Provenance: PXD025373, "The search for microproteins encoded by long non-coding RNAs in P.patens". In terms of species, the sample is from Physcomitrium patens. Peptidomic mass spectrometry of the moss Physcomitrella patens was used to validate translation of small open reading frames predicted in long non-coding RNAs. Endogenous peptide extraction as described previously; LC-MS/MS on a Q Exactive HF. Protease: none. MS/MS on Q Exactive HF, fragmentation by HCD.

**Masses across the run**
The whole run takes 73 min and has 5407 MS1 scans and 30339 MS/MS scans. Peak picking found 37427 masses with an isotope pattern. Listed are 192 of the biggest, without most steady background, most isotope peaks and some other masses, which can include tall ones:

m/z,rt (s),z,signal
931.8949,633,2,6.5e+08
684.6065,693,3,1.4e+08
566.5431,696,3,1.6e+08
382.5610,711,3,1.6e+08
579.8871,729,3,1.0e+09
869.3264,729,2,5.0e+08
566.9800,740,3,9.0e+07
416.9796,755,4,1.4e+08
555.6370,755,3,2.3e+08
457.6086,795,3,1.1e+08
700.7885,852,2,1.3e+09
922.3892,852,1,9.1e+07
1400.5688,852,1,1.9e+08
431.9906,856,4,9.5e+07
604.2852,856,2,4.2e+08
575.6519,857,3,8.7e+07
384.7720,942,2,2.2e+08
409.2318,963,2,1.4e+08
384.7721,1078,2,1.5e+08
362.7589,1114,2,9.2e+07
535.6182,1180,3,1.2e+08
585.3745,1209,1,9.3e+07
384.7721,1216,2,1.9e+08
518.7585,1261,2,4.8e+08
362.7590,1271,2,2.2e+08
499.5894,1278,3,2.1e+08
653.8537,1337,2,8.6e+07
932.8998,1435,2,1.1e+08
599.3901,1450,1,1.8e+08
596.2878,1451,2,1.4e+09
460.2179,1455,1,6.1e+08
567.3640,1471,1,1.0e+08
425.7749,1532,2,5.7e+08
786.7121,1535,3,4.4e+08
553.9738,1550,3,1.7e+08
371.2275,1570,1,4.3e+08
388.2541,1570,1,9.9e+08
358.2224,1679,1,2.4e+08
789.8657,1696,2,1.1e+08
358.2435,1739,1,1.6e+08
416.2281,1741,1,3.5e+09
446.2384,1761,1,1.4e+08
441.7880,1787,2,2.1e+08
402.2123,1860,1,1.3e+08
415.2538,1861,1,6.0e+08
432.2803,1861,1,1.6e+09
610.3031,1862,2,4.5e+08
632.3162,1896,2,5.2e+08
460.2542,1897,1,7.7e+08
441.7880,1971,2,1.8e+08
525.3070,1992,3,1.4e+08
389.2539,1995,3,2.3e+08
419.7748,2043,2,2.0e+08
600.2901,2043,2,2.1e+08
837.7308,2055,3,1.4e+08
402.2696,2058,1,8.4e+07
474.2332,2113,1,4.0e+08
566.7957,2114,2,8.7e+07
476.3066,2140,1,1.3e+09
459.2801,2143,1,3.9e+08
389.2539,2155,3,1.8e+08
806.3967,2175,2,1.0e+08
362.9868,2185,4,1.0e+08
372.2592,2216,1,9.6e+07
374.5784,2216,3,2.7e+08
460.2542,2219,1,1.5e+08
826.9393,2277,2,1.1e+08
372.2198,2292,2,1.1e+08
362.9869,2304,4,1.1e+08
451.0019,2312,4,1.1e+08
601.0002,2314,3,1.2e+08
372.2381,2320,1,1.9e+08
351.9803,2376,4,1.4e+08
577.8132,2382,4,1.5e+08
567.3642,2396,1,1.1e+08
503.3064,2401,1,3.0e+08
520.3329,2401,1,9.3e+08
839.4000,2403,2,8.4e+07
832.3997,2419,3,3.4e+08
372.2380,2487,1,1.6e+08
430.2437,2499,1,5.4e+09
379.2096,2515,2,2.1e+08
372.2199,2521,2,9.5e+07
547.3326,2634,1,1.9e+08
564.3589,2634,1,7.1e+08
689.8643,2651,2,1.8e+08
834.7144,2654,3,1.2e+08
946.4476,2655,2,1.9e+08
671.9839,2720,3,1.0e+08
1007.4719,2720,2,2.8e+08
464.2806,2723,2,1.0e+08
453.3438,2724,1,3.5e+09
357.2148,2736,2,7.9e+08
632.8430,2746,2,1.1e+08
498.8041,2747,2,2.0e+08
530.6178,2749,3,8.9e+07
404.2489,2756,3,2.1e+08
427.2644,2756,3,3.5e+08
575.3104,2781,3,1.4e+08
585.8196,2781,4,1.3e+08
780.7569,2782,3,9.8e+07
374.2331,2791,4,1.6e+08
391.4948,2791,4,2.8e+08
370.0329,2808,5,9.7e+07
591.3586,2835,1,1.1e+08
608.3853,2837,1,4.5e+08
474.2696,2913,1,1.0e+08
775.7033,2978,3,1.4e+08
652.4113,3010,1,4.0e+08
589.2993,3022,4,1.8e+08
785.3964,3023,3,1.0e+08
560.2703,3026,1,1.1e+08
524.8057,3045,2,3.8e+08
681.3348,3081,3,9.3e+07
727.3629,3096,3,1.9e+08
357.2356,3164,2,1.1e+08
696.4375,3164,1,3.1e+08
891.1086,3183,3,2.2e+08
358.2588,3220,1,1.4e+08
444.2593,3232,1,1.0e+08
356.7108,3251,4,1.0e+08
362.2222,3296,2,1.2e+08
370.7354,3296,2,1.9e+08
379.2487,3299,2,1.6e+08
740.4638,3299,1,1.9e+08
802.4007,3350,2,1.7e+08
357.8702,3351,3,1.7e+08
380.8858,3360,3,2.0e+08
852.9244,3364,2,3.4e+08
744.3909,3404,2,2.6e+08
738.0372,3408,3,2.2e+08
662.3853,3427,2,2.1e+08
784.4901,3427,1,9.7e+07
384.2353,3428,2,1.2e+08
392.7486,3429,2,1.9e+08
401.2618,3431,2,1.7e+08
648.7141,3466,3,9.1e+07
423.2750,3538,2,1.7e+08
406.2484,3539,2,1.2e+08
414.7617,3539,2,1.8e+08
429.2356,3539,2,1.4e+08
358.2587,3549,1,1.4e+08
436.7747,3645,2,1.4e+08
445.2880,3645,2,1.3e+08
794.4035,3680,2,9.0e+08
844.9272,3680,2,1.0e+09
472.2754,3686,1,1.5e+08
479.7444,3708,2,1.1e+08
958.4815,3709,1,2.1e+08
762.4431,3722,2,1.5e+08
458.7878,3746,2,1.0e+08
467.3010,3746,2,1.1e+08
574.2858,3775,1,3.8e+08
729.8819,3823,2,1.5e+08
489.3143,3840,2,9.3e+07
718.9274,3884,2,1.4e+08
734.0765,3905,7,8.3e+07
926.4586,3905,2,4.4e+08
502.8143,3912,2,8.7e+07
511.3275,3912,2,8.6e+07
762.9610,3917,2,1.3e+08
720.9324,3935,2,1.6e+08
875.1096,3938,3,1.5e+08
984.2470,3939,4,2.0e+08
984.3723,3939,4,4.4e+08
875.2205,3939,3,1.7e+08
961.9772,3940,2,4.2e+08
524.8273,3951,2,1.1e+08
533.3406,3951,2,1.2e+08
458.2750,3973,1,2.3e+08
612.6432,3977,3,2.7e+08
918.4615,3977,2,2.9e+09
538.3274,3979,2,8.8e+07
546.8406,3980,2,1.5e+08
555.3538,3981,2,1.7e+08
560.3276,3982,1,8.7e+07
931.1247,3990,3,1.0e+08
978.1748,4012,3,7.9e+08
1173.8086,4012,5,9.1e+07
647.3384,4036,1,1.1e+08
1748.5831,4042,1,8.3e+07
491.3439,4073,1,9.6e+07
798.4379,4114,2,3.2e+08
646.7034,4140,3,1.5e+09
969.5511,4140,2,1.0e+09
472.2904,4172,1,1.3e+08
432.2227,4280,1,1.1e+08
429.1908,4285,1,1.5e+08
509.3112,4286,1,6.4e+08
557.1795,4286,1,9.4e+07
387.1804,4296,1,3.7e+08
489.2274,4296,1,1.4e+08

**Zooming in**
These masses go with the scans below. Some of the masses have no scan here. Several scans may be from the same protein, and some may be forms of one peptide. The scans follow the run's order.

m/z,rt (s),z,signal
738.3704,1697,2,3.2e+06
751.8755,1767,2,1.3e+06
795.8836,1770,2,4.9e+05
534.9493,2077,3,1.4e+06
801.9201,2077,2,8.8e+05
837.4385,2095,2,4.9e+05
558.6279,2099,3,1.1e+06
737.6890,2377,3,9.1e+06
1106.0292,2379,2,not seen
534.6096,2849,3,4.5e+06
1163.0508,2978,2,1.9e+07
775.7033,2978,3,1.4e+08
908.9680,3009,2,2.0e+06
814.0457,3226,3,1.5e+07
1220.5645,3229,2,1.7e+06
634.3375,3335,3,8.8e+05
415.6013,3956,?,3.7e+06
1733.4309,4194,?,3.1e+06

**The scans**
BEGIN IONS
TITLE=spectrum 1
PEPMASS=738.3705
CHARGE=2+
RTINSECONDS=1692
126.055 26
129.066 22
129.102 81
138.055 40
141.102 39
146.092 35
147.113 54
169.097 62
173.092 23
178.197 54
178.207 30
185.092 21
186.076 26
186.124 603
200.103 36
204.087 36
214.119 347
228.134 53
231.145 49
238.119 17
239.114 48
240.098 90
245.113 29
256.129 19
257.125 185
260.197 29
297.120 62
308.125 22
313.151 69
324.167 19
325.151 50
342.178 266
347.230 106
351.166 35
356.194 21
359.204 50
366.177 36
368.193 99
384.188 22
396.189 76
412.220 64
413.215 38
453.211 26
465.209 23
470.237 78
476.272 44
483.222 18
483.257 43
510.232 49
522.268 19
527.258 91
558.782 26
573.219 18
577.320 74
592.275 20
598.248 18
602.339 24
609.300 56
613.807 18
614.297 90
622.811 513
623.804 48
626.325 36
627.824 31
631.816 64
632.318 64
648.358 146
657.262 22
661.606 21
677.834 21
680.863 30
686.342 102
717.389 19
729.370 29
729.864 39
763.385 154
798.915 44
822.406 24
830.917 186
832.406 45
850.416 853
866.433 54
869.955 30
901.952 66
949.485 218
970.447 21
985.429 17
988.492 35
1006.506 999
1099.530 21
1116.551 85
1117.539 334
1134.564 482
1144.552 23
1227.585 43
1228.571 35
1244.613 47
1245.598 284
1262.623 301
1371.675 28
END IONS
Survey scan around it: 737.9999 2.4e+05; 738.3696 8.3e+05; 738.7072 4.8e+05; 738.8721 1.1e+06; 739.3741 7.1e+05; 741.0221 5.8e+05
Best hit: NVQQGVSDATESIK
Assignment confidence: 99%
From: Uncharacterized protein (LOC112295848, A0A2K1IWY2)
Assigned peaks:
129.102: y1-H2O
147.113: y1
173.092: AT internal
186.124: a2
214.119: b2
228.134: VQ internal
257.125: QQ internal
260.197: y2
324.167: b3-H2O
325.151: b3-NH3
342.178: b3
347.230: y3
356.194: VQQ internal
413.215: VQQG internal
453.211: b4-NH3
470.237: b4
476.272: y4
510.232: b5-NH3
527.258: b5
558.782: y11-H2O(2+)
577.320: y5
609.300: b6-NH3
622.811: y12-H2O(2+)
626.325: b6
631.816: y12(2+)
632.318: y12(2+) M+1
648.358: y6
729.370: precursor-H2O(2+)
729.864: precursor-NH3(2+)
763.385: y7
832.406: y8-H2O
850.416: y8
949.485: y9
988.492: y10-H2O
1006.506: y10
1116.551: y11-H2O
1117.539: y11-NH3
1134.564: y11
1244.613: y12-H2O
1245.598: y12-NH3
1262.623: y12

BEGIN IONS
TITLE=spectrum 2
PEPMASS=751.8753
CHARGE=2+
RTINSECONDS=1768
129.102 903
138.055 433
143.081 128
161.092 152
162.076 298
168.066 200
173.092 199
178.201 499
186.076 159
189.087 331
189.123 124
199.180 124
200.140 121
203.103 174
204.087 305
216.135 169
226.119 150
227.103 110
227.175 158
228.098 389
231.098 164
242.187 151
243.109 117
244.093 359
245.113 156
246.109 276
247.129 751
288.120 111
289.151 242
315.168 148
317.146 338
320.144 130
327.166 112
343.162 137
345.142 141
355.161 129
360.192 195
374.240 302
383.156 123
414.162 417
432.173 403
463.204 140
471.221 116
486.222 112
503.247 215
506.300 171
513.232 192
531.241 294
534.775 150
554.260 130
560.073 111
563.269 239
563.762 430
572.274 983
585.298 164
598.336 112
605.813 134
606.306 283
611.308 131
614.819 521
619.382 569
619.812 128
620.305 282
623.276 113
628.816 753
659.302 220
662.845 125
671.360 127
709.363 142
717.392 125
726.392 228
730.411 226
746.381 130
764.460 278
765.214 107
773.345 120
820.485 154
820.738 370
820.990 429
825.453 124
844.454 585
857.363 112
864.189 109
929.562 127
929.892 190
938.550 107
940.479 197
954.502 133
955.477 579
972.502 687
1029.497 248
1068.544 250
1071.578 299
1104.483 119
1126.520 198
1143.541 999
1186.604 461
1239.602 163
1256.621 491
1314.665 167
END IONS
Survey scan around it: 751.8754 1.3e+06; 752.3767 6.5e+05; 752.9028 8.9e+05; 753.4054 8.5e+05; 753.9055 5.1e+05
Best hit: STGADVQNKAGNILD
Assignment confidence: 99%
From: Uncharacterized protein (LOC112295848, A0A2K1IWY2)
Assigned peaks:
161.092: a2
189.087: b2
199.180: IL-CO internal
200.140: KA internal
227.175: IL internal
228.098: b3-H2O
243.109: QN internal
244.093: GAD internal
246.109: b3
247.129: y2
289.151: a4
317.146: b4
343.162: DVQ internal
345.142: TGAD internal
414.162: b5-H2O
432.173: b5
503.247: a6
513.232: b6-H2O
531.241: b6
563.269: b12-H2O(2+)
563.762: b12-NH3(2+)
572.274: b12(2+)
619.812: b13-H2O(2+)
620.305: b13-NH3(2+)
628.816: b13(2+)
659.302: b7
730.411: y7
773.345: b8
844.454: y8
954.502: y9-H2O
955.477: y9-NH3
1029.497: b11
1071.578: y10
1126.520: b12-NH3
1143.541: b12
1186.604: y11
1239.602: b13-NH3
1256.621: b13
1314.665: y13

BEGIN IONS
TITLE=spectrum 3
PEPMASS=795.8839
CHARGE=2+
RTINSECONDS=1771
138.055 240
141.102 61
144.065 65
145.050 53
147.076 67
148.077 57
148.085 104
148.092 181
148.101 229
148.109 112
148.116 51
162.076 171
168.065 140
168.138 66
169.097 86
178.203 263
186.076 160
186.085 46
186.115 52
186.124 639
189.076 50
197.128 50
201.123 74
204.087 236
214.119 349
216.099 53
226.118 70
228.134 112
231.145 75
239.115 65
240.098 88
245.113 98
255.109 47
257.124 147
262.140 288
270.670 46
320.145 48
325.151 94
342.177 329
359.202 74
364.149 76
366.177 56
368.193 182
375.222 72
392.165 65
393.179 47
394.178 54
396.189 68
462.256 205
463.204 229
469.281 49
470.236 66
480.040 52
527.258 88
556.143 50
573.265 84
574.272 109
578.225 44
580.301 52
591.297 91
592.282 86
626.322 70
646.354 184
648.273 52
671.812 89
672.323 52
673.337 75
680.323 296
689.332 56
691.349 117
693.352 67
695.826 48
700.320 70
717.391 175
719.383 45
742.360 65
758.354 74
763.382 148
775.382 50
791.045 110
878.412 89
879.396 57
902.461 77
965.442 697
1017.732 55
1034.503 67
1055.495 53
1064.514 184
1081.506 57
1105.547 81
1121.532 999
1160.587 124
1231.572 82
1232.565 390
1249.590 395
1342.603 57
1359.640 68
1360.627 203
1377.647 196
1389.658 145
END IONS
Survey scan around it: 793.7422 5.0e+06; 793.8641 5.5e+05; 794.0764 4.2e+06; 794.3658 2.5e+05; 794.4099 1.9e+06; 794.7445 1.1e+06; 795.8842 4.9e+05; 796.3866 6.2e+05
Relative to scan 1, the neutral mass is about 115.03 Da heavier. Recurring here: scan 1's b2, b3, b4, b5 and b6. Shifted by that mass: that scan's y1 to 262.140 (y2 here), y2 to 375.222 (y3 here), y3 to 462.256 (y4 here), y4 to 591.297 (y5 here), y6 to 763.382 (y7 here).
Best hit: NVQQGVSDATESIKD
Assignment confidence: 99%
From: Uncharacterized protein (LOC112295848, A0A2K1IWY2)
Assigned peaks:
186.124: a2
201.123: SI internal
214.119: b2
228.134: VQ internal
245.113: y2-NH3
257.124: QQ internal
262.140: y2
325.151: b3-NH3
342.177: b3
375.222: y3
462.256: y4
470.236: b4
527.258: b5
574.272: y5-NH3
591.297: y5
626.322: b6
680.323: y13-H2O(2+)
689.332: y13(2+)
763.382: y7
878.412: y8
965.442: y9
1064.514: y10
1121.532: y11
1231.572: y12-H2O
1232.565: y12-NH3
1249.590: y12
1359.640: y13-H2O
1360.627: y13-NH3
1377.647: y13

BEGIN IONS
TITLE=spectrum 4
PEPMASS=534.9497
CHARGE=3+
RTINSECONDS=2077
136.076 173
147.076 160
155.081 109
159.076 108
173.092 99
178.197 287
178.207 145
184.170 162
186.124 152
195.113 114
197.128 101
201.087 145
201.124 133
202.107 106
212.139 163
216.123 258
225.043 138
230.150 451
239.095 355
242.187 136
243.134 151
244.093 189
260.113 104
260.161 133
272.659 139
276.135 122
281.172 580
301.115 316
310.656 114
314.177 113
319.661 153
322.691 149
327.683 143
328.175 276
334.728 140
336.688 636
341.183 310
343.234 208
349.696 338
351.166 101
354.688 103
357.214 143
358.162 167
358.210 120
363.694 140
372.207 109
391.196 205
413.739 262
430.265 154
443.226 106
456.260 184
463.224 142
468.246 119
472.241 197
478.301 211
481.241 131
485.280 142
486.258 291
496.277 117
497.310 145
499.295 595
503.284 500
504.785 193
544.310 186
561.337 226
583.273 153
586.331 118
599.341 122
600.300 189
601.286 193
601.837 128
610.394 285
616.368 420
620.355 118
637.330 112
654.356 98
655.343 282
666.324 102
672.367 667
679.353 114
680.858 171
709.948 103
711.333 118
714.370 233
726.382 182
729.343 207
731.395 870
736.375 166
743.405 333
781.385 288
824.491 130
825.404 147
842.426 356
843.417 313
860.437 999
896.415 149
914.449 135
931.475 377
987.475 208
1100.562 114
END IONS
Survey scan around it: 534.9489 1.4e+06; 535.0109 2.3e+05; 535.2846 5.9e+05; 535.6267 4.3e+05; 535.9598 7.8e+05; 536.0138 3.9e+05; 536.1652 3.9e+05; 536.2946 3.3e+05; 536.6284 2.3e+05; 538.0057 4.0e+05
Best hit: TKISNQAEDLKDQL
Assignment confidence: 99%
From: Uncharacterized protein (LOC112295848, A0A2K1IWY2)
Assigned peaks:
173.092: AE-CO internal
201.087: AE internal
201.124: IS internal
212.139: b2-H2O
230.150: b2
242.187: KI internal
243.134: y2-NH3
244.093: DQ internal
260.161: y2
272.659: b5(2+)
327.683: b6-H2O(2+)
328.175: b6-NH3(2+)
336.688: b6(2+)
343.234: b3
357.214: DLK internal
358.162: y3-NH3
363.694: b7-NH3(2+)
372.207: b7(2+)
430.265: b4
443.226: ISNQ internal
472.241: DLKD internal
486.258: y4-NH3
503.284: y4
544.310: b5
599.341: y5-NH3
616.368: y5
654.356: b6-H2O
655.343: b6-NH3
672.367: b6
714.370: y6-NH3
726.382: b7-NH3
731.395: y6
736.375: b13(2+)
743.405: b7
842.426: y7-H2O
843.417: y7-NH3
860.437: y7
914.449: y8-NH3
931.475: y8
987.475: b9
1100.562: b10

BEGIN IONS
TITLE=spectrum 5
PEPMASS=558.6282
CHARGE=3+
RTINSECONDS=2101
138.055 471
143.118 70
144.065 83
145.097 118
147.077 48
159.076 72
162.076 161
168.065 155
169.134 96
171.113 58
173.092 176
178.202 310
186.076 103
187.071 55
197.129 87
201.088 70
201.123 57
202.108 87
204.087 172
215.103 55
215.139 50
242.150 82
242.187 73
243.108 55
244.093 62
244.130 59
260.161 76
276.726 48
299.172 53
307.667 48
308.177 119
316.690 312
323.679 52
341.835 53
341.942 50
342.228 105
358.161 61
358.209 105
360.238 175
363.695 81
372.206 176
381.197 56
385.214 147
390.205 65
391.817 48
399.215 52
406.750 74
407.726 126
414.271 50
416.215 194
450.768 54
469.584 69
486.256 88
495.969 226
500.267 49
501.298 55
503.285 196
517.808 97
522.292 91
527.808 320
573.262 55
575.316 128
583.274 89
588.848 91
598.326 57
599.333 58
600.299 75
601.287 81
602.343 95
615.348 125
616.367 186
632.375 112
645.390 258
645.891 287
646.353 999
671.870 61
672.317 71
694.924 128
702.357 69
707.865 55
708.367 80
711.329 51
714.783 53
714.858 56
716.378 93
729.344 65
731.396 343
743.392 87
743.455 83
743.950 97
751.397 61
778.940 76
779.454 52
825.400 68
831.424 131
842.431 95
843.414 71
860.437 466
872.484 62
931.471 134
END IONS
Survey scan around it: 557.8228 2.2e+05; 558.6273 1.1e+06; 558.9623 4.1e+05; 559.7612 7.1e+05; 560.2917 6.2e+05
Against scan 4, the neutral mass is about 71.04 Da heavier. The peaks in common include that scan's y2, y4, y5, y6, y7 and y8. Shifted by that mass, divided by the ion's charge: scan 4's b3 to 414.271 (b4 here), b4 to 501.298 (b5 here), b5 to 615.348 (b6 here), b5(2+) to 308.177 (b6(2+) here), b6(2+) to 372.206 (b7(2+) here).
Best hit: ATKISNQAEDLKDQL
Assignment confidence: 99%
From: Uncharacterized protein (LOC112295848, A0A2K1IWY2)
Assigned peaks:
145.097: a2
173.092: b2
242.150: b5-H2O(2+)
260.161: y2
299.172: b6-H2O(2+)
308.177: b6(2+)
358.161: y3-NH3
363.695: b7-NH3(2+)
372.206: b7(2+)
399.215: b8-NH3(2+)
407.726: b8(2+)
414.271: b4
486.256: y4-NH3
501.298: b5
503.285: y4
598.326: b6-NH3
599.333: y5-NH3
615.348: b6
616.367: y5
707.865: b13(2+)
708.367: b13(2+) M+1
731.396: y6
751.397: y13(2+)
842.431: y7-H2O
843.414: y7-NH3
860.437: y7
931.471: y8

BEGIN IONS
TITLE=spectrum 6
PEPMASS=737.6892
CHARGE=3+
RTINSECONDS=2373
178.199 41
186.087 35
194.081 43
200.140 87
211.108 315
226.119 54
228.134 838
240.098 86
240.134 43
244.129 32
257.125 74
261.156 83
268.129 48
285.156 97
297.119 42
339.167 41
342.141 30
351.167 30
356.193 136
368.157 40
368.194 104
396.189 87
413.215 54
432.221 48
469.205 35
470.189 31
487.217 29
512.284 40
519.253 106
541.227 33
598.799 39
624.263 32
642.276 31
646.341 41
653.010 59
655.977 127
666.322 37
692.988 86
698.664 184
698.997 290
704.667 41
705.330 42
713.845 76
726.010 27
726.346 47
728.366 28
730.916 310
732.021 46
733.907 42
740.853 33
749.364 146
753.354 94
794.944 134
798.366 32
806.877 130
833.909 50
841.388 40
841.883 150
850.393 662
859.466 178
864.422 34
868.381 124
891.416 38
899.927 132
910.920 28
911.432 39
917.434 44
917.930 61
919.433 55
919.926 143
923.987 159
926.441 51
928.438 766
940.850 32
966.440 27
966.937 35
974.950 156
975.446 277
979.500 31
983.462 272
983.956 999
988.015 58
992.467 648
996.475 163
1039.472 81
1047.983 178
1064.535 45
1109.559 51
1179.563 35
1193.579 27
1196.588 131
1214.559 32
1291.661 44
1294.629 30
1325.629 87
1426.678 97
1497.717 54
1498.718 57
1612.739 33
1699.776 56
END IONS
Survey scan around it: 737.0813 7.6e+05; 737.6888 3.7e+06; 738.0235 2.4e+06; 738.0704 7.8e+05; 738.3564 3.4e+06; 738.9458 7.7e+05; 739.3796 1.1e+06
Best hit: VQQGVSDATESIKDSFSGNKN
Assignment confidence: 99%
From: Uncharacterized protein (LOC112295848, A0A2K1IWY2)
Assigned peaks:
186.087: QG internal
200.140: a2
211.108: b2-NH3
228.134: b2
244.129: y2-NH3
257.125: QQ internal
261.156: y2
285.156: QGV internal
339.167: b3-NH3
356.193: b3
396.189: b4-NH3
413.215: b4
432.221: y4
512.284: b5
519.253: y5
598.799: y11(2+)
666.322: y6
704.667: y20(3+)
705.330: y13-NH3(2+)
713.845: y13(2+)
732.021: precursor-NH3(3+)
740.853: y14-NH3(2+)
749.364: y14(2+)
753.354: y7
798.366: y15-NH3(2+)
806.877: y15(2+)
841.388: y16-H2O(2+)
841.883: y16-NH3(2+)
850.393: y16(2+)
868.381: y8
891.416: y17-NH3(2+)
899.927: y17(2+)
919.433: y18-H2O(2+)
919.926: y18-NH3(2+)
928.438: y18(2+)
983.462: y19-H2O(2+)
983.956: y19-NH3(2+)
992.467: y19(2+)
996.475: y9
1047.983: y20-NH3(2+)
1109.559: y10
1179.563: y11-NH3
1196.588: y11
1325.629: y12
1426.678: y13
1497.717: y14
1498.718: y14 M+1
1612.739: y15
1699.776: y16

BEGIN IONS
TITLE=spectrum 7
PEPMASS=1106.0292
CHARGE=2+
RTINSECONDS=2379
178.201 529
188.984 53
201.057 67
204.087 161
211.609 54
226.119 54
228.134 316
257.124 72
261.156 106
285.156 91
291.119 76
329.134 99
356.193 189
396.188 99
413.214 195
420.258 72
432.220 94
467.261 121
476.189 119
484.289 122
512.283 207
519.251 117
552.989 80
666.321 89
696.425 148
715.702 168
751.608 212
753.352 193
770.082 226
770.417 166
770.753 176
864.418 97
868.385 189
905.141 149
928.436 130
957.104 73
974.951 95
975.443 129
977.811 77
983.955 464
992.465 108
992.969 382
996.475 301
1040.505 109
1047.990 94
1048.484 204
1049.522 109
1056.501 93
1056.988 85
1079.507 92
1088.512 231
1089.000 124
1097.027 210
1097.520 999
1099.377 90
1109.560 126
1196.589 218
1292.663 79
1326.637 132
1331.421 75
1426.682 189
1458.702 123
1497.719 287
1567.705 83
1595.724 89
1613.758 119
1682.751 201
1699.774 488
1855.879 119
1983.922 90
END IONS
Same neutral mass as scan 6, in a different charge state and at about the same time. The peaks in common include scan 6's y9, y10, y11, y13, y14, y16, y18(2+) and y19(2+).
Best hit: VQQGVSDATESIKDSFSGNKN
Assignment confidence: 99%
From: Uncharacterized protein (LOC112295848, A0A2K1IWY2)
Assigned peaks:
228.134: b2
257.124: QQ internal
261.156: y2
285.156: QGV internal
356.193: b3
396.188: b4-NH3
413.214: b4
432.220: y4
484.289: a5
512.283: b5
519.251: y5
666.321: y6
753.352: y7
868.385: y8
928.436: y18(2+)
983.955: y19-NH3(2+)
992.465: y19(2+)
996.475: y9
1047.990: y20-NH3(2+)
1048.484: y20-NH3(2+) M+1
1056.501: y20(2+)
1097.027: precursor-H2O(2+)
1097.520: precursor-NH3(2+)
1109.560: y10
1196.589: y11
1426.682: y13
1458.702: b14
1497.719: y14
1595.724: y15-NH3
1682.751: y16-NH3
1699.774: y16
1855.879: y18
1983.922: y19

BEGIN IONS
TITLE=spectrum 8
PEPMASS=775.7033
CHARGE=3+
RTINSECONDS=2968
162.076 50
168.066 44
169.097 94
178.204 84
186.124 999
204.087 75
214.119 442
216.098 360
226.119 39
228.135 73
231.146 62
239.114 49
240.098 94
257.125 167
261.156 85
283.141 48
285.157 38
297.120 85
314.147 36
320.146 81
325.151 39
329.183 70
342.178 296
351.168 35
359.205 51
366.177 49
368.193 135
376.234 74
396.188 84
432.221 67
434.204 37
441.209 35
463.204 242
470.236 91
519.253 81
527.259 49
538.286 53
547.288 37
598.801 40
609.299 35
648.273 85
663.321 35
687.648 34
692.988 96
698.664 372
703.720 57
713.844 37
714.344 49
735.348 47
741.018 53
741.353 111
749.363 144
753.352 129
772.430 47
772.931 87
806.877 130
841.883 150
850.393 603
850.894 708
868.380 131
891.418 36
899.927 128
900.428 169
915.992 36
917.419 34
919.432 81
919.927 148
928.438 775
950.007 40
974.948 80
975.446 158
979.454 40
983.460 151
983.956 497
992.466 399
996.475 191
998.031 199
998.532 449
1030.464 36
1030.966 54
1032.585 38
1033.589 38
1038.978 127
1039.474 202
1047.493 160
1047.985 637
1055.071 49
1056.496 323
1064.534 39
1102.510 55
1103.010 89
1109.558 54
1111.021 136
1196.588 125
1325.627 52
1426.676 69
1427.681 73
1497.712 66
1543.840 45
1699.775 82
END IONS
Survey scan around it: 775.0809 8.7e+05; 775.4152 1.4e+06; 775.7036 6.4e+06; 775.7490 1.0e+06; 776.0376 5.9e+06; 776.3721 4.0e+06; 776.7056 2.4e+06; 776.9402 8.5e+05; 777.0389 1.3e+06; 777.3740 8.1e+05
Compared with scan 6, this peptide measures about 114.04 Da heavier. Shared peaks include scan 6's y14, y14(2+), y15(2+), y16, y16(2+), y17(2+), y18(2+) and y19(2+). Shifted by that mass: that scan's b2 to 342.178 (b3 here), b3 to 470.236 (b4 here), b4 to 527.259 (b5 here).
Best hit: NVQQGVSDATESIKDSFSGNKN
Assignment confidence: 99%
From: Uncharacterized protein (LOC112295848, A0A2K1IWY2)
Assigned peaks:
186.124: a2
214.119: b2
228.135: VQ internal
257.125: QQ internal
261.156: y2
285.157: QGV internal
314.147: QQG internal
325.151: b3-NH3
342.178: b3
432.221: y4
470.236: b4
519.253: y5
527.259: b5
598.801: y11(2+)
609.299: b6-NH3
663.321: y12(2+)
713.844: y13(2+)
714.344: y13(2+) M+1
735.348: y7-H2O
749.363: y14(2+)
753.352: y7
806.877: y15(2+)
841.883: y16-NH3(2+)
850.393: y16(2+)
850.894: y16(2+) M+1
868.380: y8
891.418: y17-NH3(2+)
899.927: y17(2+)
900.428: y17(2+) M+1
919.432: y18-H2O(2+)
919.927: y18-NH3(2+)
928.438: y18(2+)
979.454: y9-NH3
983.956: y19-NH3(2+)
992.466: y19(2+)
996.475: y9
1047.493: y20-H2O(2+)
1047.985: y20-NH3(2+)
1056.496: y20(2+)
1109.558: y10
1196.588: y11
1325.627: y12
1426.676: y13
1427.681: y13 M+1
1497.712: y14
1699.775: y16

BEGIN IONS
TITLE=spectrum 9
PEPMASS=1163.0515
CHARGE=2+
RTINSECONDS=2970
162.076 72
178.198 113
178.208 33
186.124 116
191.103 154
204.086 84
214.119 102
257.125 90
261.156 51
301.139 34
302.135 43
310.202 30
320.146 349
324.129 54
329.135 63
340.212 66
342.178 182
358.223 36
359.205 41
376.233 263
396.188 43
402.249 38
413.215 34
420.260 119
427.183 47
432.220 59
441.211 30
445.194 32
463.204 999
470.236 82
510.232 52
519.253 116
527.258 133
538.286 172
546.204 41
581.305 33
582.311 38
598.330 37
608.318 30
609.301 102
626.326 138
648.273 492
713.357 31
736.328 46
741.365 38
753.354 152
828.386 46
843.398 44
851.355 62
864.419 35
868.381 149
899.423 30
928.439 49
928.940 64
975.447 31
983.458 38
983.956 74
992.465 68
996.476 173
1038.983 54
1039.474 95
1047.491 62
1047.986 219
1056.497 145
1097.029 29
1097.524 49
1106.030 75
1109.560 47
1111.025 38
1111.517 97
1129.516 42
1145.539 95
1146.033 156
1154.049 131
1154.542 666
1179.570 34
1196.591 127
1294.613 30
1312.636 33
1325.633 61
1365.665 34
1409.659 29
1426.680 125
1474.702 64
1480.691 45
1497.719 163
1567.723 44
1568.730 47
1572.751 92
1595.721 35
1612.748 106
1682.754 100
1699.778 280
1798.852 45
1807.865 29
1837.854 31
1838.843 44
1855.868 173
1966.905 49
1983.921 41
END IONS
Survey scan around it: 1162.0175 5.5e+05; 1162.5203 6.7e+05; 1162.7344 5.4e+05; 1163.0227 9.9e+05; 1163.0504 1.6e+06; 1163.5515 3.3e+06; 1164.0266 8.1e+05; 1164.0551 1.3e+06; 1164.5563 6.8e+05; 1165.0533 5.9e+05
The same neutral mass as scan 8, in a different charge state and at about the same time. The peaks in common include scan 8's y11, y12, y13, y14, y16, y18(2+), y19(2+) and y20(2+).
Best hit: NVQQGVSDATESIKDSFSGNKN
Assignment confidence: 99%
From: Uncharacterized protein (LOC112295848, A0A2K1IWY2)
Assigned peaks:
186.124: a2
214.119: b2
257.125: QQ internal
261.156: y2
302.135: VSD internal
342.178: b3
413.215: VQQG internal
432.220: y4
470.236: b4
510.232: b5-NH3
519.253: y5
527.258: b5
598.330: a6
608.318: b6-H2O
609.301: b6-NH3
626.326: b6
713.357: b7
736.328: y7-NH3
753.354: y7
828.386: b8
851.355: y8-NH3
868.381: y8
899.423: b9
928.439: y18(2+)
928.940: y18(2+) M+1
983.956: y19-NH3(2+)
992.465: y19(2+)
996.476: y9
1047.491: y20-H2O(2+)
1047.986: y20-NH3(2+)
1056.497: y20(2+)
1097.029: b21(2+)
1097.524: y21-NH3(2+)
1106.030: y21(2+)
1109.560: y10
1129.516: b11
1154.049: precursor-H2O(2+)
1154.542: precursor-NH3(2+)
1179.570: y11-NH3
1196.591: y11
1325.633: y12
1409.659: y13-NH3
1426.680: y13
1480.691: y14-NH3
1497.719: y14
1572.751: b15
1595.721: y15-NH3
1612.748: y15
1682.754: y16-NH3
1699.778: y16
1798.852: y17
1837.854: y18-H2O
1838.843: y18-NH3
1855.868: y18
1966.905: y19-NH3
1983.921: y19

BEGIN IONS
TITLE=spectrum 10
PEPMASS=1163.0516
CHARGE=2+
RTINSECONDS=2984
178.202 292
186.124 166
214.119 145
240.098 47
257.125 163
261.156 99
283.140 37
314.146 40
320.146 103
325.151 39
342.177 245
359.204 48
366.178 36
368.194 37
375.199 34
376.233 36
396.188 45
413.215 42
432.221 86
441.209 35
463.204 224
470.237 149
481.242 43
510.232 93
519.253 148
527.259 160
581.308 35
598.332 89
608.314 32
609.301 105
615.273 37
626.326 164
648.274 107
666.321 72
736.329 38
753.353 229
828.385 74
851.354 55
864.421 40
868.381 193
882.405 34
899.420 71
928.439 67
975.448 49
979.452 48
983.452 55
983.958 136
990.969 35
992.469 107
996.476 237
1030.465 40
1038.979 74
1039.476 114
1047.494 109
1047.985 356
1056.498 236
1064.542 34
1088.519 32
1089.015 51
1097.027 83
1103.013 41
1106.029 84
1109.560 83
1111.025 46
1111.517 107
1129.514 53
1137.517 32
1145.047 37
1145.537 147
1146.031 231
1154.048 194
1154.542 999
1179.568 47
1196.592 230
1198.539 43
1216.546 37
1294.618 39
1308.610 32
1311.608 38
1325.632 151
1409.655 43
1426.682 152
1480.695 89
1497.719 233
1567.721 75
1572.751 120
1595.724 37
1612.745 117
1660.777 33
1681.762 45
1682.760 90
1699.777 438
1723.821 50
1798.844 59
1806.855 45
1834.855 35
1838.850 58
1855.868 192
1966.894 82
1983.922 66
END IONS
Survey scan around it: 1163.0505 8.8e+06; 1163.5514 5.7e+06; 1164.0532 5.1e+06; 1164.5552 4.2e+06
The same precursor as scan 9 and at about the same time. Shared peaks include that scan's y16, y17, y18, y18(2+), y19, y19(2+), y20(2+) and y21(2+).
Best hit: NVQQGVSDATESIKDSFSGNKN
Assignment confidence: 99%
From: Uncharacterized protein (LOC112295848, A0A2K1IWY2)
Assigned peaks:
186.124: a2
214.119: b2
257.125: QQ internal
261.156: y2
314.146: QQG internal
325.151: b3-NH3
342.177: b3
375.199: y3
413.215: VQQG internal
432.221: y4
470.237: b4
510.232: b5-NH3
519.253: y5
527.259: b5
598.332: a6
608.314: b6-H2O
609.301: b6-NH3
626.326: b6
666.321: y6
736.329: y7-NH3
753.353: y7
828.385: b8
851.354: y8-NH3
868.381: y8
899.420: b9
928.439: y18(2+)
979.452: y9-NH3
983.452: b10-NH3
983.958: y19-NH3(2+)
992.469: y19(2+)
996.476: y9
1047.494: y20-H2O(2+)
1047.985: y20-NH3(2+)
1056.498: y20(2+)
1088.519: b21-NH3(2+)
1089.015: b21-NH3(2+) M+1
1097.027: b21(2+)
1106.029: y21(2+)
1109.560: y10
1129.514: b11
1154.048: precursor-H2O(2+)
1154.542: precursor-NH3(2+)
1179.568: y11-NH3
1196.592: y11
1198.539: b12-H2O
1216.546: b12
1308.610: y12-NH3
1311.608: b13-H2O
1325.632: y12
1409.655: y13-NH3
1426.682: y13
1480.695: y14-NH3
1497.719: y14
1572.751: b15
1595.724: y15-NH3
1612.745: y15
1681.762: y16-H2O
1682.760: y16-NH3
1699.777: y16
1798.844: y17
1806.855: b17
1838.850: y18-NH3
1855.868: y18
1966.894: y19-NH3
1983.922: y19

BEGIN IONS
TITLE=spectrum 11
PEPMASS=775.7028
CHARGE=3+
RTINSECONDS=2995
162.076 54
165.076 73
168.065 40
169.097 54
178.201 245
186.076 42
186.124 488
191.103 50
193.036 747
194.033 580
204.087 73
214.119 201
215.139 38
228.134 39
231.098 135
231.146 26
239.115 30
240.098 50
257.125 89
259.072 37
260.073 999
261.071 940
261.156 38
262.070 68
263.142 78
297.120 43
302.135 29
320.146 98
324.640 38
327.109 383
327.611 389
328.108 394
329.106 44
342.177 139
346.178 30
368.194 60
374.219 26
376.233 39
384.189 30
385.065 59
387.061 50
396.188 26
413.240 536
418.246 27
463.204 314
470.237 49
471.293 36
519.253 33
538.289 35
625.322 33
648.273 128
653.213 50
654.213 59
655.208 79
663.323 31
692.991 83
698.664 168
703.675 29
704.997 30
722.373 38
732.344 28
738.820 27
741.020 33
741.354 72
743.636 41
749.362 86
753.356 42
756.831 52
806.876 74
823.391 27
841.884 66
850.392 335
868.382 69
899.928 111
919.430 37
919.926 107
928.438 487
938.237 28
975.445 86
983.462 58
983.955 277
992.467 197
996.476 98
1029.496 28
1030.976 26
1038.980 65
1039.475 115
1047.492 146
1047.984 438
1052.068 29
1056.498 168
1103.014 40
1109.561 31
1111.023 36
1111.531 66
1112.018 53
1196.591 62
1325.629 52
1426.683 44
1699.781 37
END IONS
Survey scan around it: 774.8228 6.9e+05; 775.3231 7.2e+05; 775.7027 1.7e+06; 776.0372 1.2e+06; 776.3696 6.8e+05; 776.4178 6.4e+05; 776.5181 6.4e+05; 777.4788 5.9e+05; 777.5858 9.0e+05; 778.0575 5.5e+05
Same precursor as scan 8 and at about the same time. The peaks in common include that scan's y14(2+), y15(2+), y16, y16(2+), y17(2+), y18(2+), y19(2+) and y20(2+).
Best hit: NVQQGVSDATESIKDSFSGNKN
Assignment confidence: 99%
From: Uncharacterized protein (LOC112295848, A0A2K1IWY2)
Assigned peaks:
186.124: a2
214.119: b2
261.156: y2
302.135: VSD internal
342.177: b3
470.237: b4
519.253: y5
663.323: y12(2+)
749.362: y14(2+)
753.356: y7
806.876: y15(2+)
841.884: y16-NH3(2+)
850.392: y16(2+)
868.382: y8
899.928: y17(2+)
919.430: y18-H2O(2+)
919.926: y18-NH3(2+)
928.438: y18(2+)
983.955: y19-NH3(2+)
992.467: y19(2+)
996.476: y9
1047.492: y20-H2O(2+)
1047.984: y20-NH3(2+)
1056.498: y20(2+)
1109.561: y10
1196.591: y11
1325.629: y12
1426.683: y13
1699.781: y16

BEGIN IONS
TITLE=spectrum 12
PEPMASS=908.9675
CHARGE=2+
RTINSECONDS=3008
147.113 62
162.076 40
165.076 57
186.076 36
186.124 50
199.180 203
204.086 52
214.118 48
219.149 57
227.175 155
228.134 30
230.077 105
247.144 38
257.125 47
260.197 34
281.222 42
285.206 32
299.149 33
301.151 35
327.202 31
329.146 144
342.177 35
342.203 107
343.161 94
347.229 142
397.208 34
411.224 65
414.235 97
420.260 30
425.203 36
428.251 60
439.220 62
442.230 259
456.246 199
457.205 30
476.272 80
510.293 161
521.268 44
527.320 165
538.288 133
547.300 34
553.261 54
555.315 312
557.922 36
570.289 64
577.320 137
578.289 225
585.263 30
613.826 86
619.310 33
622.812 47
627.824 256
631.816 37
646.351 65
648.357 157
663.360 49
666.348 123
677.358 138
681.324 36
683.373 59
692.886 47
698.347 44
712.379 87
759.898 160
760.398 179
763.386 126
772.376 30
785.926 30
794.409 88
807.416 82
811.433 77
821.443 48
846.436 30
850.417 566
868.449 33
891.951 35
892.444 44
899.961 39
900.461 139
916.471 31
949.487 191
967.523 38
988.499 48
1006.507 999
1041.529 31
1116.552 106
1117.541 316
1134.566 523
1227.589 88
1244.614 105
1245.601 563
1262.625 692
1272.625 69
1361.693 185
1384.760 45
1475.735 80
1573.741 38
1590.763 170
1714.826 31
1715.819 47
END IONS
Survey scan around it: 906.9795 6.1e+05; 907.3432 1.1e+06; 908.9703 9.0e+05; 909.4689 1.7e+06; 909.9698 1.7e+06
Against scan 1, this peptide measures about 341.19 Da heavier. The peaks in common include scan 1's y6, y7, y8, y9, y10, y11, y12 and y12(2+). Moved by the same mass: scan 1's b2 to 555.315 (b5 here), b3 to 683.373 (b6 here), b4 to 811.433 (b7 here), b5 to 868.449 (b8 here), b6 to 967.523 (b9 here).
Best hit: ILDNVQQGVSDATESIK
Assignment confidence: 99%
From: Uncharacterized protein (LOC112295848, A0A2K1IWY2)
Assigned peaks:
147.113: y1
186.124: NV-CO internal
199.180: a2
214.118: NV internal
227.175: b2
228.134: VQ internal
230.077: DN internal
257.125: QQ internal
260.197: y2
329.146: DNV internal
342.177: NVQ internal
342.203: b3
343.161: LDN internal
347.229: y3
428.251: a4
439.220: b4-NH3
442.230: LDNV internal
456.246: b4
457.205: DNVQ internal
476.272: y4
527.320: a5
538.288: b5-NH3
555.315: b5
577.320: y5
622.812: y12-H2O(2+)
631.816: y12(2+)
648.357: y6
666.348: b6-NH3
683.373: b6
763.386: y7
794.409: b7-NH3
811.433: b7
850.417: y8
868.449: b8
899.961: precursor-H2O(2+)
900.461: precursor-NH3(2+)
949.487: y9
967.523: b9
988.499: y10-H2O
1006.507: y10
1116.552: y11-H2O
1117.541: y11-NH3
1134.566: y11
1244.614: y12-H2O
1245.601: y12-NH3
1262.625: y12
1361.693: y13
1475.735: y14
1573.741: y15-NH3
1590.763: y15

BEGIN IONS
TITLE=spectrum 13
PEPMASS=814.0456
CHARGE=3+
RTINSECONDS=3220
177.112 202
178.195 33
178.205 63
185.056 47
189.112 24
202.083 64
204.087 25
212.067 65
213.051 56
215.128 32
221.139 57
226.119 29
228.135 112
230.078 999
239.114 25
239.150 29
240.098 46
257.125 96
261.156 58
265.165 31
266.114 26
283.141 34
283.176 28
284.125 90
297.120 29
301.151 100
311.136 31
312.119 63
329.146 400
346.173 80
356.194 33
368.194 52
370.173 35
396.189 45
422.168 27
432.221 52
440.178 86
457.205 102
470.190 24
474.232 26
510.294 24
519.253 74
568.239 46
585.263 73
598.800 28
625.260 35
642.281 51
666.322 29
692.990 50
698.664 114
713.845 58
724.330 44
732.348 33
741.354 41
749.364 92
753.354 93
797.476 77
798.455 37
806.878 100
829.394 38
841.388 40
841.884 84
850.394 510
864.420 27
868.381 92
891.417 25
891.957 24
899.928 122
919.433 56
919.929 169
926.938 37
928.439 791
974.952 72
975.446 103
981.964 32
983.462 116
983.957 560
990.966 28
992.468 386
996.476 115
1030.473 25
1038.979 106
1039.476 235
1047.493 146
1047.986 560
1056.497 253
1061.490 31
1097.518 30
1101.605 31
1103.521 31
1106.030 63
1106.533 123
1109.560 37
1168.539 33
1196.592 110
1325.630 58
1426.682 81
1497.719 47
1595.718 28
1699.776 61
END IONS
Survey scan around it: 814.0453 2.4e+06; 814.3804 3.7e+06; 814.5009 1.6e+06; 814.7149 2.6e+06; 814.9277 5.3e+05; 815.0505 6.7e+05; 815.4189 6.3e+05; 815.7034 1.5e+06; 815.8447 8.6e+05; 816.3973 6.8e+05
Against scan 10, this peptide measures about 115.03 Da heavier. The peaks in common include that scan's y12, y13, y14, y16, y18(2+), y19(2+), y20(2+) and y21(2+). Shifted by that mass: scan 10's b2 to 329.146 (b3 here), b3 to 457.205 (b4 here), b4 to 585.263 (b5 here), b5 to 642.281 (b6 here), b6 to 741.354 (b7 here).
Best hit: DNVQQGVSDATESIKDSFSGNKN
Assignment confidence: 99%
From: Uncharacterized protein (LOC112295848, A0A2K1IWY2)
Assigned peaks:
202.083: a2
212.067: b2-H2O
213.051: b2-NH3
228.135: VQ internal
230.078: b2
257.125: QQ internal
261.156: y2
301.151: a3
311.136: b3-H2O
312.119: b3-NH3
329.146: b3
356.194: VQQ internal
432.221: y4
440.178: b4-NH3
457.205: b4
519.253: y5
568.239: b5-NH3
585.263: b5
598.800: y11(2+)
625.260: b6-NH3
642.281: b6
666.322: y6
713.845: y13(2+)
724.330: b7-NH3
741.354: b7
749.364: y14(2+)
753.354: y7
806.878: y15(2+)
841.388: y16-H2O(2+)
841.884: y16-NH3(2+)
850.394: y16(2+)
868.381: y8
891.417: y17-NH3(2+)
899.928: y17(2+)
919.433: y18-H2O(2+)
919.929: y18-NH3(2+)
928.439: y18(2+)
983.462: y19-H2O(2+)
983.957: y19-NH3(2+)
992.468: y19(2+)
996.476: y9
1047.493: y20-H2O(2+)
1047.986: y20-NH3(2+)
1056.497: y20(2+)
1097.518: y21-NH3(2+)
1106.030: y21(2+)
1106.533: y21(2+) M+1
1109.560: y10
1196.592: y11
1325.630: y12
1426.682: y13
1497.719: y14
1595.718: y15-NH3
1699.776: y16

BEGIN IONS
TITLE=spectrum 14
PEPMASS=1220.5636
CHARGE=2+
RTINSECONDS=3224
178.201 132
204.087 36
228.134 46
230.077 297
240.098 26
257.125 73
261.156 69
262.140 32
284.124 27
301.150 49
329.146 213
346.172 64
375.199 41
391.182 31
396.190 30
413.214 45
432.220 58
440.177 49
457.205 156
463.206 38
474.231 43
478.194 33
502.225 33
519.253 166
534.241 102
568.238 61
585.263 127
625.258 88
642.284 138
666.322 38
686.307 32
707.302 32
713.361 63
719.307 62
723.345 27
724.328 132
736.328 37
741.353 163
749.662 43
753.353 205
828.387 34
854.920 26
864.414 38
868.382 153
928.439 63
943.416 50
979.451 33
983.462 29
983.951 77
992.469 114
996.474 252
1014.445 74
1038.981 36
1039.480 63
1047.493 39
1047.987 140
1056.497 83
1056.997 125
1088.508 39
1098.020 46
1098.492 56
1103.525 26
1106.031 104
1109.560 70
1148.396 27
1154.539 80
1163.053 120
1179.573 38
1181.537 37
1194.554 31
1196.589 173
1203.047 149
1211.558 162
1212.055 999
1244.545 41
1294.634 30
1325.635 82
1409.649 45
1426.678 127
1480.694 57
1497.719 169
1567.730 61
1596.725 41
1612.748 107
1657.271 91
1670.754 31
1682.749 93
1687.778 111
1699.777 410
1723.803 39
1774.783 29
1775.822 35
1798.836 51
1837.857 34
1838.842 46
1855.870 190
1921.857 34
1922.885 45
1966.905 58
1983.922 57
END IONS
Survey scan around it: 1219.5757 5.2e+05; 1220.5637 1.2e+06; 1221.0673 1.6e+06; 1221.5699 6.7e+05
The same neutral mass as scan 13, at another charge and at about the same time. The peaks in common include that scan's y12, y13, y14, y16, y18(2+), y19(2+), y20(2+) and y21(2+).
Best hit: DNVQQGVSDATESIKDSFSGNKN
Assignment confidence: 99%
From: Uncharacterized protein (LOC112295848, A0A2K1IWY2)
Assigned peaks:
228.134: VQ internal
230.077: b2
257.125: QQ internal
261.156: y2
301.150: a3
329.146: b3
375.199: y3
413.214: VQQG internal
432.220: y4
440.177: b4-NH3
457.205: b4
502.225: y5-NH3
519.253: y5
568.238: b5-NH3
585.263: b5
625.258: b6-NH3
642.284: b6
666.322: y6
713.361: a7
723.345: b7-H2O
724.328: b7-NH3
736.328: y7-NH3
741.353: b7
753.353: y7
828.387: b8
868.382: y8
928.439: y18(2+)
943.416: b9
979.451: y9-NH3
983.462: y19-H2O(2+)
983.951: y19-NH3(2+)
992.469: y19(2+)
996.474: y9
1014.445: b10
1047.493: y20-H2O(2+)
1047.987: y20-NH3(2+)
1056.497: y20(2+)
1056.997: y20(2+) M+1
1106.031: y21(2+)
1109.560: y10
1154.539: b22(2+)
1163.053: y22(2+)
1179.573: y11-NH3
1196.589: y11
1211.558: precursor-H2O(2+)
1212.055: precursor-NH3(2+)
1244.545: b12
1325.635: y12
1409.649: y13-NH3
1426.678: y13
1480.694: y14-NH3
1497.719: y14
1612.748: y15
1670.754: b16-NH3
1682.749: y16-NH3
1687.778: b16
1699.777: y16
1798.836: y17
1837.857: y18-H2O
1838.842: y18-NH3
1855.870: y18
1966.905: y19-NH3
1983.922: y19

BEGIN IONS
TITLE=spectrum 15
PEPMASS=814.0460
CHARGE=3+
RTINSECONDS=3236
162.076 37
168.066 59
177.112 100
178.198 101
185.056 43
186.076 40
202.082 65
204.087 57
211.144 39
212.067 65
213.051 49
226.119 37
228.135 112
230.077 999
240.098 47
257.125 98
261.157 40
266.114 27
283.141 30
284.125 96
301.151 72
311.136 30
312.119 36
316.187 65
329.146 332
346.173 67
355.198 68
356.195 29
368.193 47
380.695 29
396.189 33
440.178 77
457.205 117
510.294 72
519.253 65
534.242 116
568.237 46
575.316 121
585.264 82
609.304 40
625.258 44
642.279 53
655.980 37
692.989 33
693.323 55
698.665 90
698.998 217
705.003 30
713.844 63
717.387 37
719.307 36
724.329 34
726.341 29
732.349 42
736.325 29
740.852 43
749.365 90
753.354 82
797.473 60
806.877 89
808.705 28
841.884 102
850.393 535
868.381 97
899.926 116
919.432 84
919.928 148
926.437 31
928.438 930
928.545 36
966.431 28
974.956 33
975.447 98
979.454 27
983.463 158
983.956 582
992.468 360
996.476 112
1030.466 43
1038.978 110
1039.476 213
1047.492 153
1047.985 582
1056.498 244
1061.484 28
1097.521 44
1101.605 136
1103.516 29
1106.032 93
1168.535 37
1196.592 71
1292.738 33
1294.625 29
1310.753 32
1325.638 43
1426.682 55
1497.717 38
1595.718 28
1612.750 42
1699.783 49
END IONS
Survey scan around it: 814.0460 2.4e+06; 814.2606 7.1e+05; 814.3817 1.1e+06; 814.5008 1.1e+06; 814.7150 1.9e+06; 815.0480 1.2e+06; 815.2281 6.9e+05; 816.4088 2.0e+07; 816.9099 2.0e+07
The same precursor as scan 13 and at about the same time. The peaks in common include that scan's y15(2+), y16, y16(2+), y17(2+), y18(2+), y19(2+), y20(2+) and y21(2+).
Best hit: DNVQQGVSDATESIKDSFSGNKN
Assignment confidence: 99%
From: Uncharacterized protein (LOC112295848, A0A2K1IWY2)
Assigned peaks:
202.082: a2
212.067: b2-H2O
213.051: b2-NH3
228.135: VQ internal
230.077: b2
257.125: QQ internal
261.157: y2
301.151: a3
311.136: b3-H2O
312.119: b3-NH3
329.146: b3
356.195: VQQ internal
440.178: b4-NH3
457.205: b4
519.253: y5
568.237: b5-NH3
585.264: b5
625.258: b6-NH3
642.279: b6
713.844: y13(2+)
724.329: b7-NH3
736.325: y7-NH3
740.852: y14-NH3(2+)
749.365: y14(2+)
753.354: y7
806.877: y15(2+)
841.884: y16-NH3(2+)
850.393: y16(2+)
868.381: y8
899.926: y17(2+)
919.432: y18-H2O(2+)
919.928: y18-NH3(2+)
928.438: y18(2+)
979.454: y9-NH3
983.463: y19-H2O(2+)
983.956: y19-NH3(2+)
992.468: y19(2+)
996.476: y9
1047.492: y20-H2O(2+)
1047.985: y20-NH3(2+)
1056.498: y20(2+)
1097.521: y21-NH3(2+)
1106.032: y21(2+)
1196.592: y11
1325.638: y12
1426.682: y13
1497.717: y14
1595.718: y15-NH3
1612.750: y15
1699.783: y16

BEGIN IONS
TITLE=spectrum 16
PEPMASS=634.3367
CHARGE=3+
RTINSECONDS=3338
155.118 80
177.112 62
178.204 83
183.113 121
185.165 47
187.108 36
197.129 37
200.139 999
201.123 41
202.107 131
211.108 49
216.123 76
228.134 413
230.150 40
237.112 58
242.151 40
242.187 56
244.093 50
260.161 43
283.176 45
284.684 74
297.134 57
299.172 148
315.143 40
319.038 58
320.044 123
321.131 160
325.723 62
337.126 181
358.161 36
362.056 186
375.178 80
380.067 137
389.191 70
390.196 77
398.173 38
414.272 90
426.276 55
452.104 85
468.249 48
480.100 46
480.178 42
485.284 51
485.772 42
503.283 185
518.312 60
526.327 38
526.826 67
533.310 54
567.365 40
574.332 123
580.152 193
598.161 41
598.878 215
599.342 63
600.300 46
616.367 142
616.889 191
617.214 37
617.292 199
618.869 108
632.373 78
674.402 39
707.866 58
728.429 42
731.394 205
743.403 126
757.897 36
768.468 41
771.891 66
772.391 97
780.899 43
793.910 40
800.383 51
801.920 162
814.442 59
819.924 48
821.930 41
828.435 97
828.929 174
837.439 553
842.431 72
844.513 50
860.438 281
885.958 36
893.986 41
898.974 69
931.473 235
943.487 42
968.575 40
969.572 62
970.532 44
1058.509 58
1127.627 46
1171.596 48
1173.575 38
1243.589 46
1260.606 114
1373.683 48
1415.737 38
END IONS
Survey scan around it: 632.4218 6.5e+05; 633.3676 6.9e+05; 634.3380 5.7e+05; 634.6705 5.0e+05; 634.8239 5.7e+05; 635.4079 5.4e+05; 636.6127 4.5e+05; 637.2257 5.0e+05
Against scan 5, the neutral mass is about 227.13 Da heavier. The peaks in common include that scan's y2, y4, y5, y6, y7 and y8. Moved by the same mass, divided by the ion's charge: that scan's b5 to 728.429 (b7 here), b7(2+) to 485.772 (b9(2+) here).
Best hit: NLATKISNQAEDLKDQL
Assignment confidence: 99%
From: Uncharacterized protein (LOC112295848, A0A2K1IWY2)
Assigned peaks:
183.113: IS-H2O internal
200.139: a2
201.123: IS internal
211.108: b2-NH3
228.134: b2
230.150: TK internal
242.151: y2-H2O
242.187: KI internal
244.093: DQ internal
260.161: y2
299.172: b3
358.161: y3-NH3
414.272: LATK internal
485.772: b9(2+)
503.283: y4
599.342: y5-NH3
616.367: y5
728.429: b7
731.394: y6
801.920: y14(2+)
828.435: y15-H2O(2+)
828.929: y15-NH3(2+)
837.439: y15(2+)
842.431: y7-H2O
860.438: y7
893.986: y16(2+)
931.473: y8
970.532: b9
1173.575: y10
1243.589: y11-NH3
1260.606: y11
1373.683: y12

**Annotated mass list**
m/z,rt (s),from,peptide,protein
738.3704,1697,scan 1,NVQQGVSDATESIK,Uncharacterized protein (A0A2K1IWY2)
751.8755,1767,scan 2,STGADVQNKAGNILD,Uncharacterized protein (A0A2K1IWY2)
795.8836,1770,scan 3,NVQQGVSDATESIKD,Uncharacterized protein (A0A2K1IWY2)
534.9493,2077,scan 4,TKISNQAEDLKDQL,Uncharacterized protein (A0A2K1IWY2)
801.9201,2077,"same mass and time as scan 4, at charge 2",TKISNQAEDLKDQL,Uncharacterized protein (A0A2K1IWY2)
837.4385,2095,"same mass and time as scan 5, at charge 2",ATKISNQAEDLKDQL,Uncharacterized protein (A0A2K1IWY2)
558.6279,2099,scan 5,ATKISNQAEDLKDQL,Uncharacterized protein (A0A2K1IWY2)
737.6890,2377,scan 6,VQQGVSDATESIKDSFSGNKN,Uncharacterized protein (A0A2K1IWY2)
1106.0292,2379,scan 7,VQQGVSDATESIKDSFSGNKN,Uncharacterized protein (A0A2K1IWY2)
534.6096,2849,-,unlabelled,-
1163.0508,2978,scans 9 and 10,NVQQGVSDATESIKDSFSGNKN,Uncharacterized protein (A0A2K1IWY2)
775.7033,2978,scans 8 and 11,NVQQGVSDATESIKDSFSGNKN,Uncharacterized protein (A0A2K1IWY2)
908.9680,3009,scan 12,ILDNVQQGVSDATESIK,Uncharacterized protein (A0A2K1IWY2)
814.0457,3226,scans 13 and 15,DNVQQGVSDATESIKDSFSGNKN,Uncharacterized protein (A0A2K1IWY2)
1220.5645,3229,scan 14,DNVQQGVSDATESIKDSFSGNKN,Uncharacterized protein (A0A2K1IWY2)
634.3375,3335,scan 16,NLATKISNQAEDLKDQL,Uncharacterized protein (A0A2K1IWY2)
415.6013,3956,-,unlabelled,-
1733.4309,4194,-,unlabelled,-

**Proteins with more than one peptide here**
- Scans 1, 2, 3, 4, 5, 6, 7, 8, 9, 10, 11, 12, 13, 14, 15 and 16: 10 peptides of Uncharacterized protein (LOC112295848, A0A2K1IWY2). These scans cover residues 125-141 and 165-201 of its 201 residues.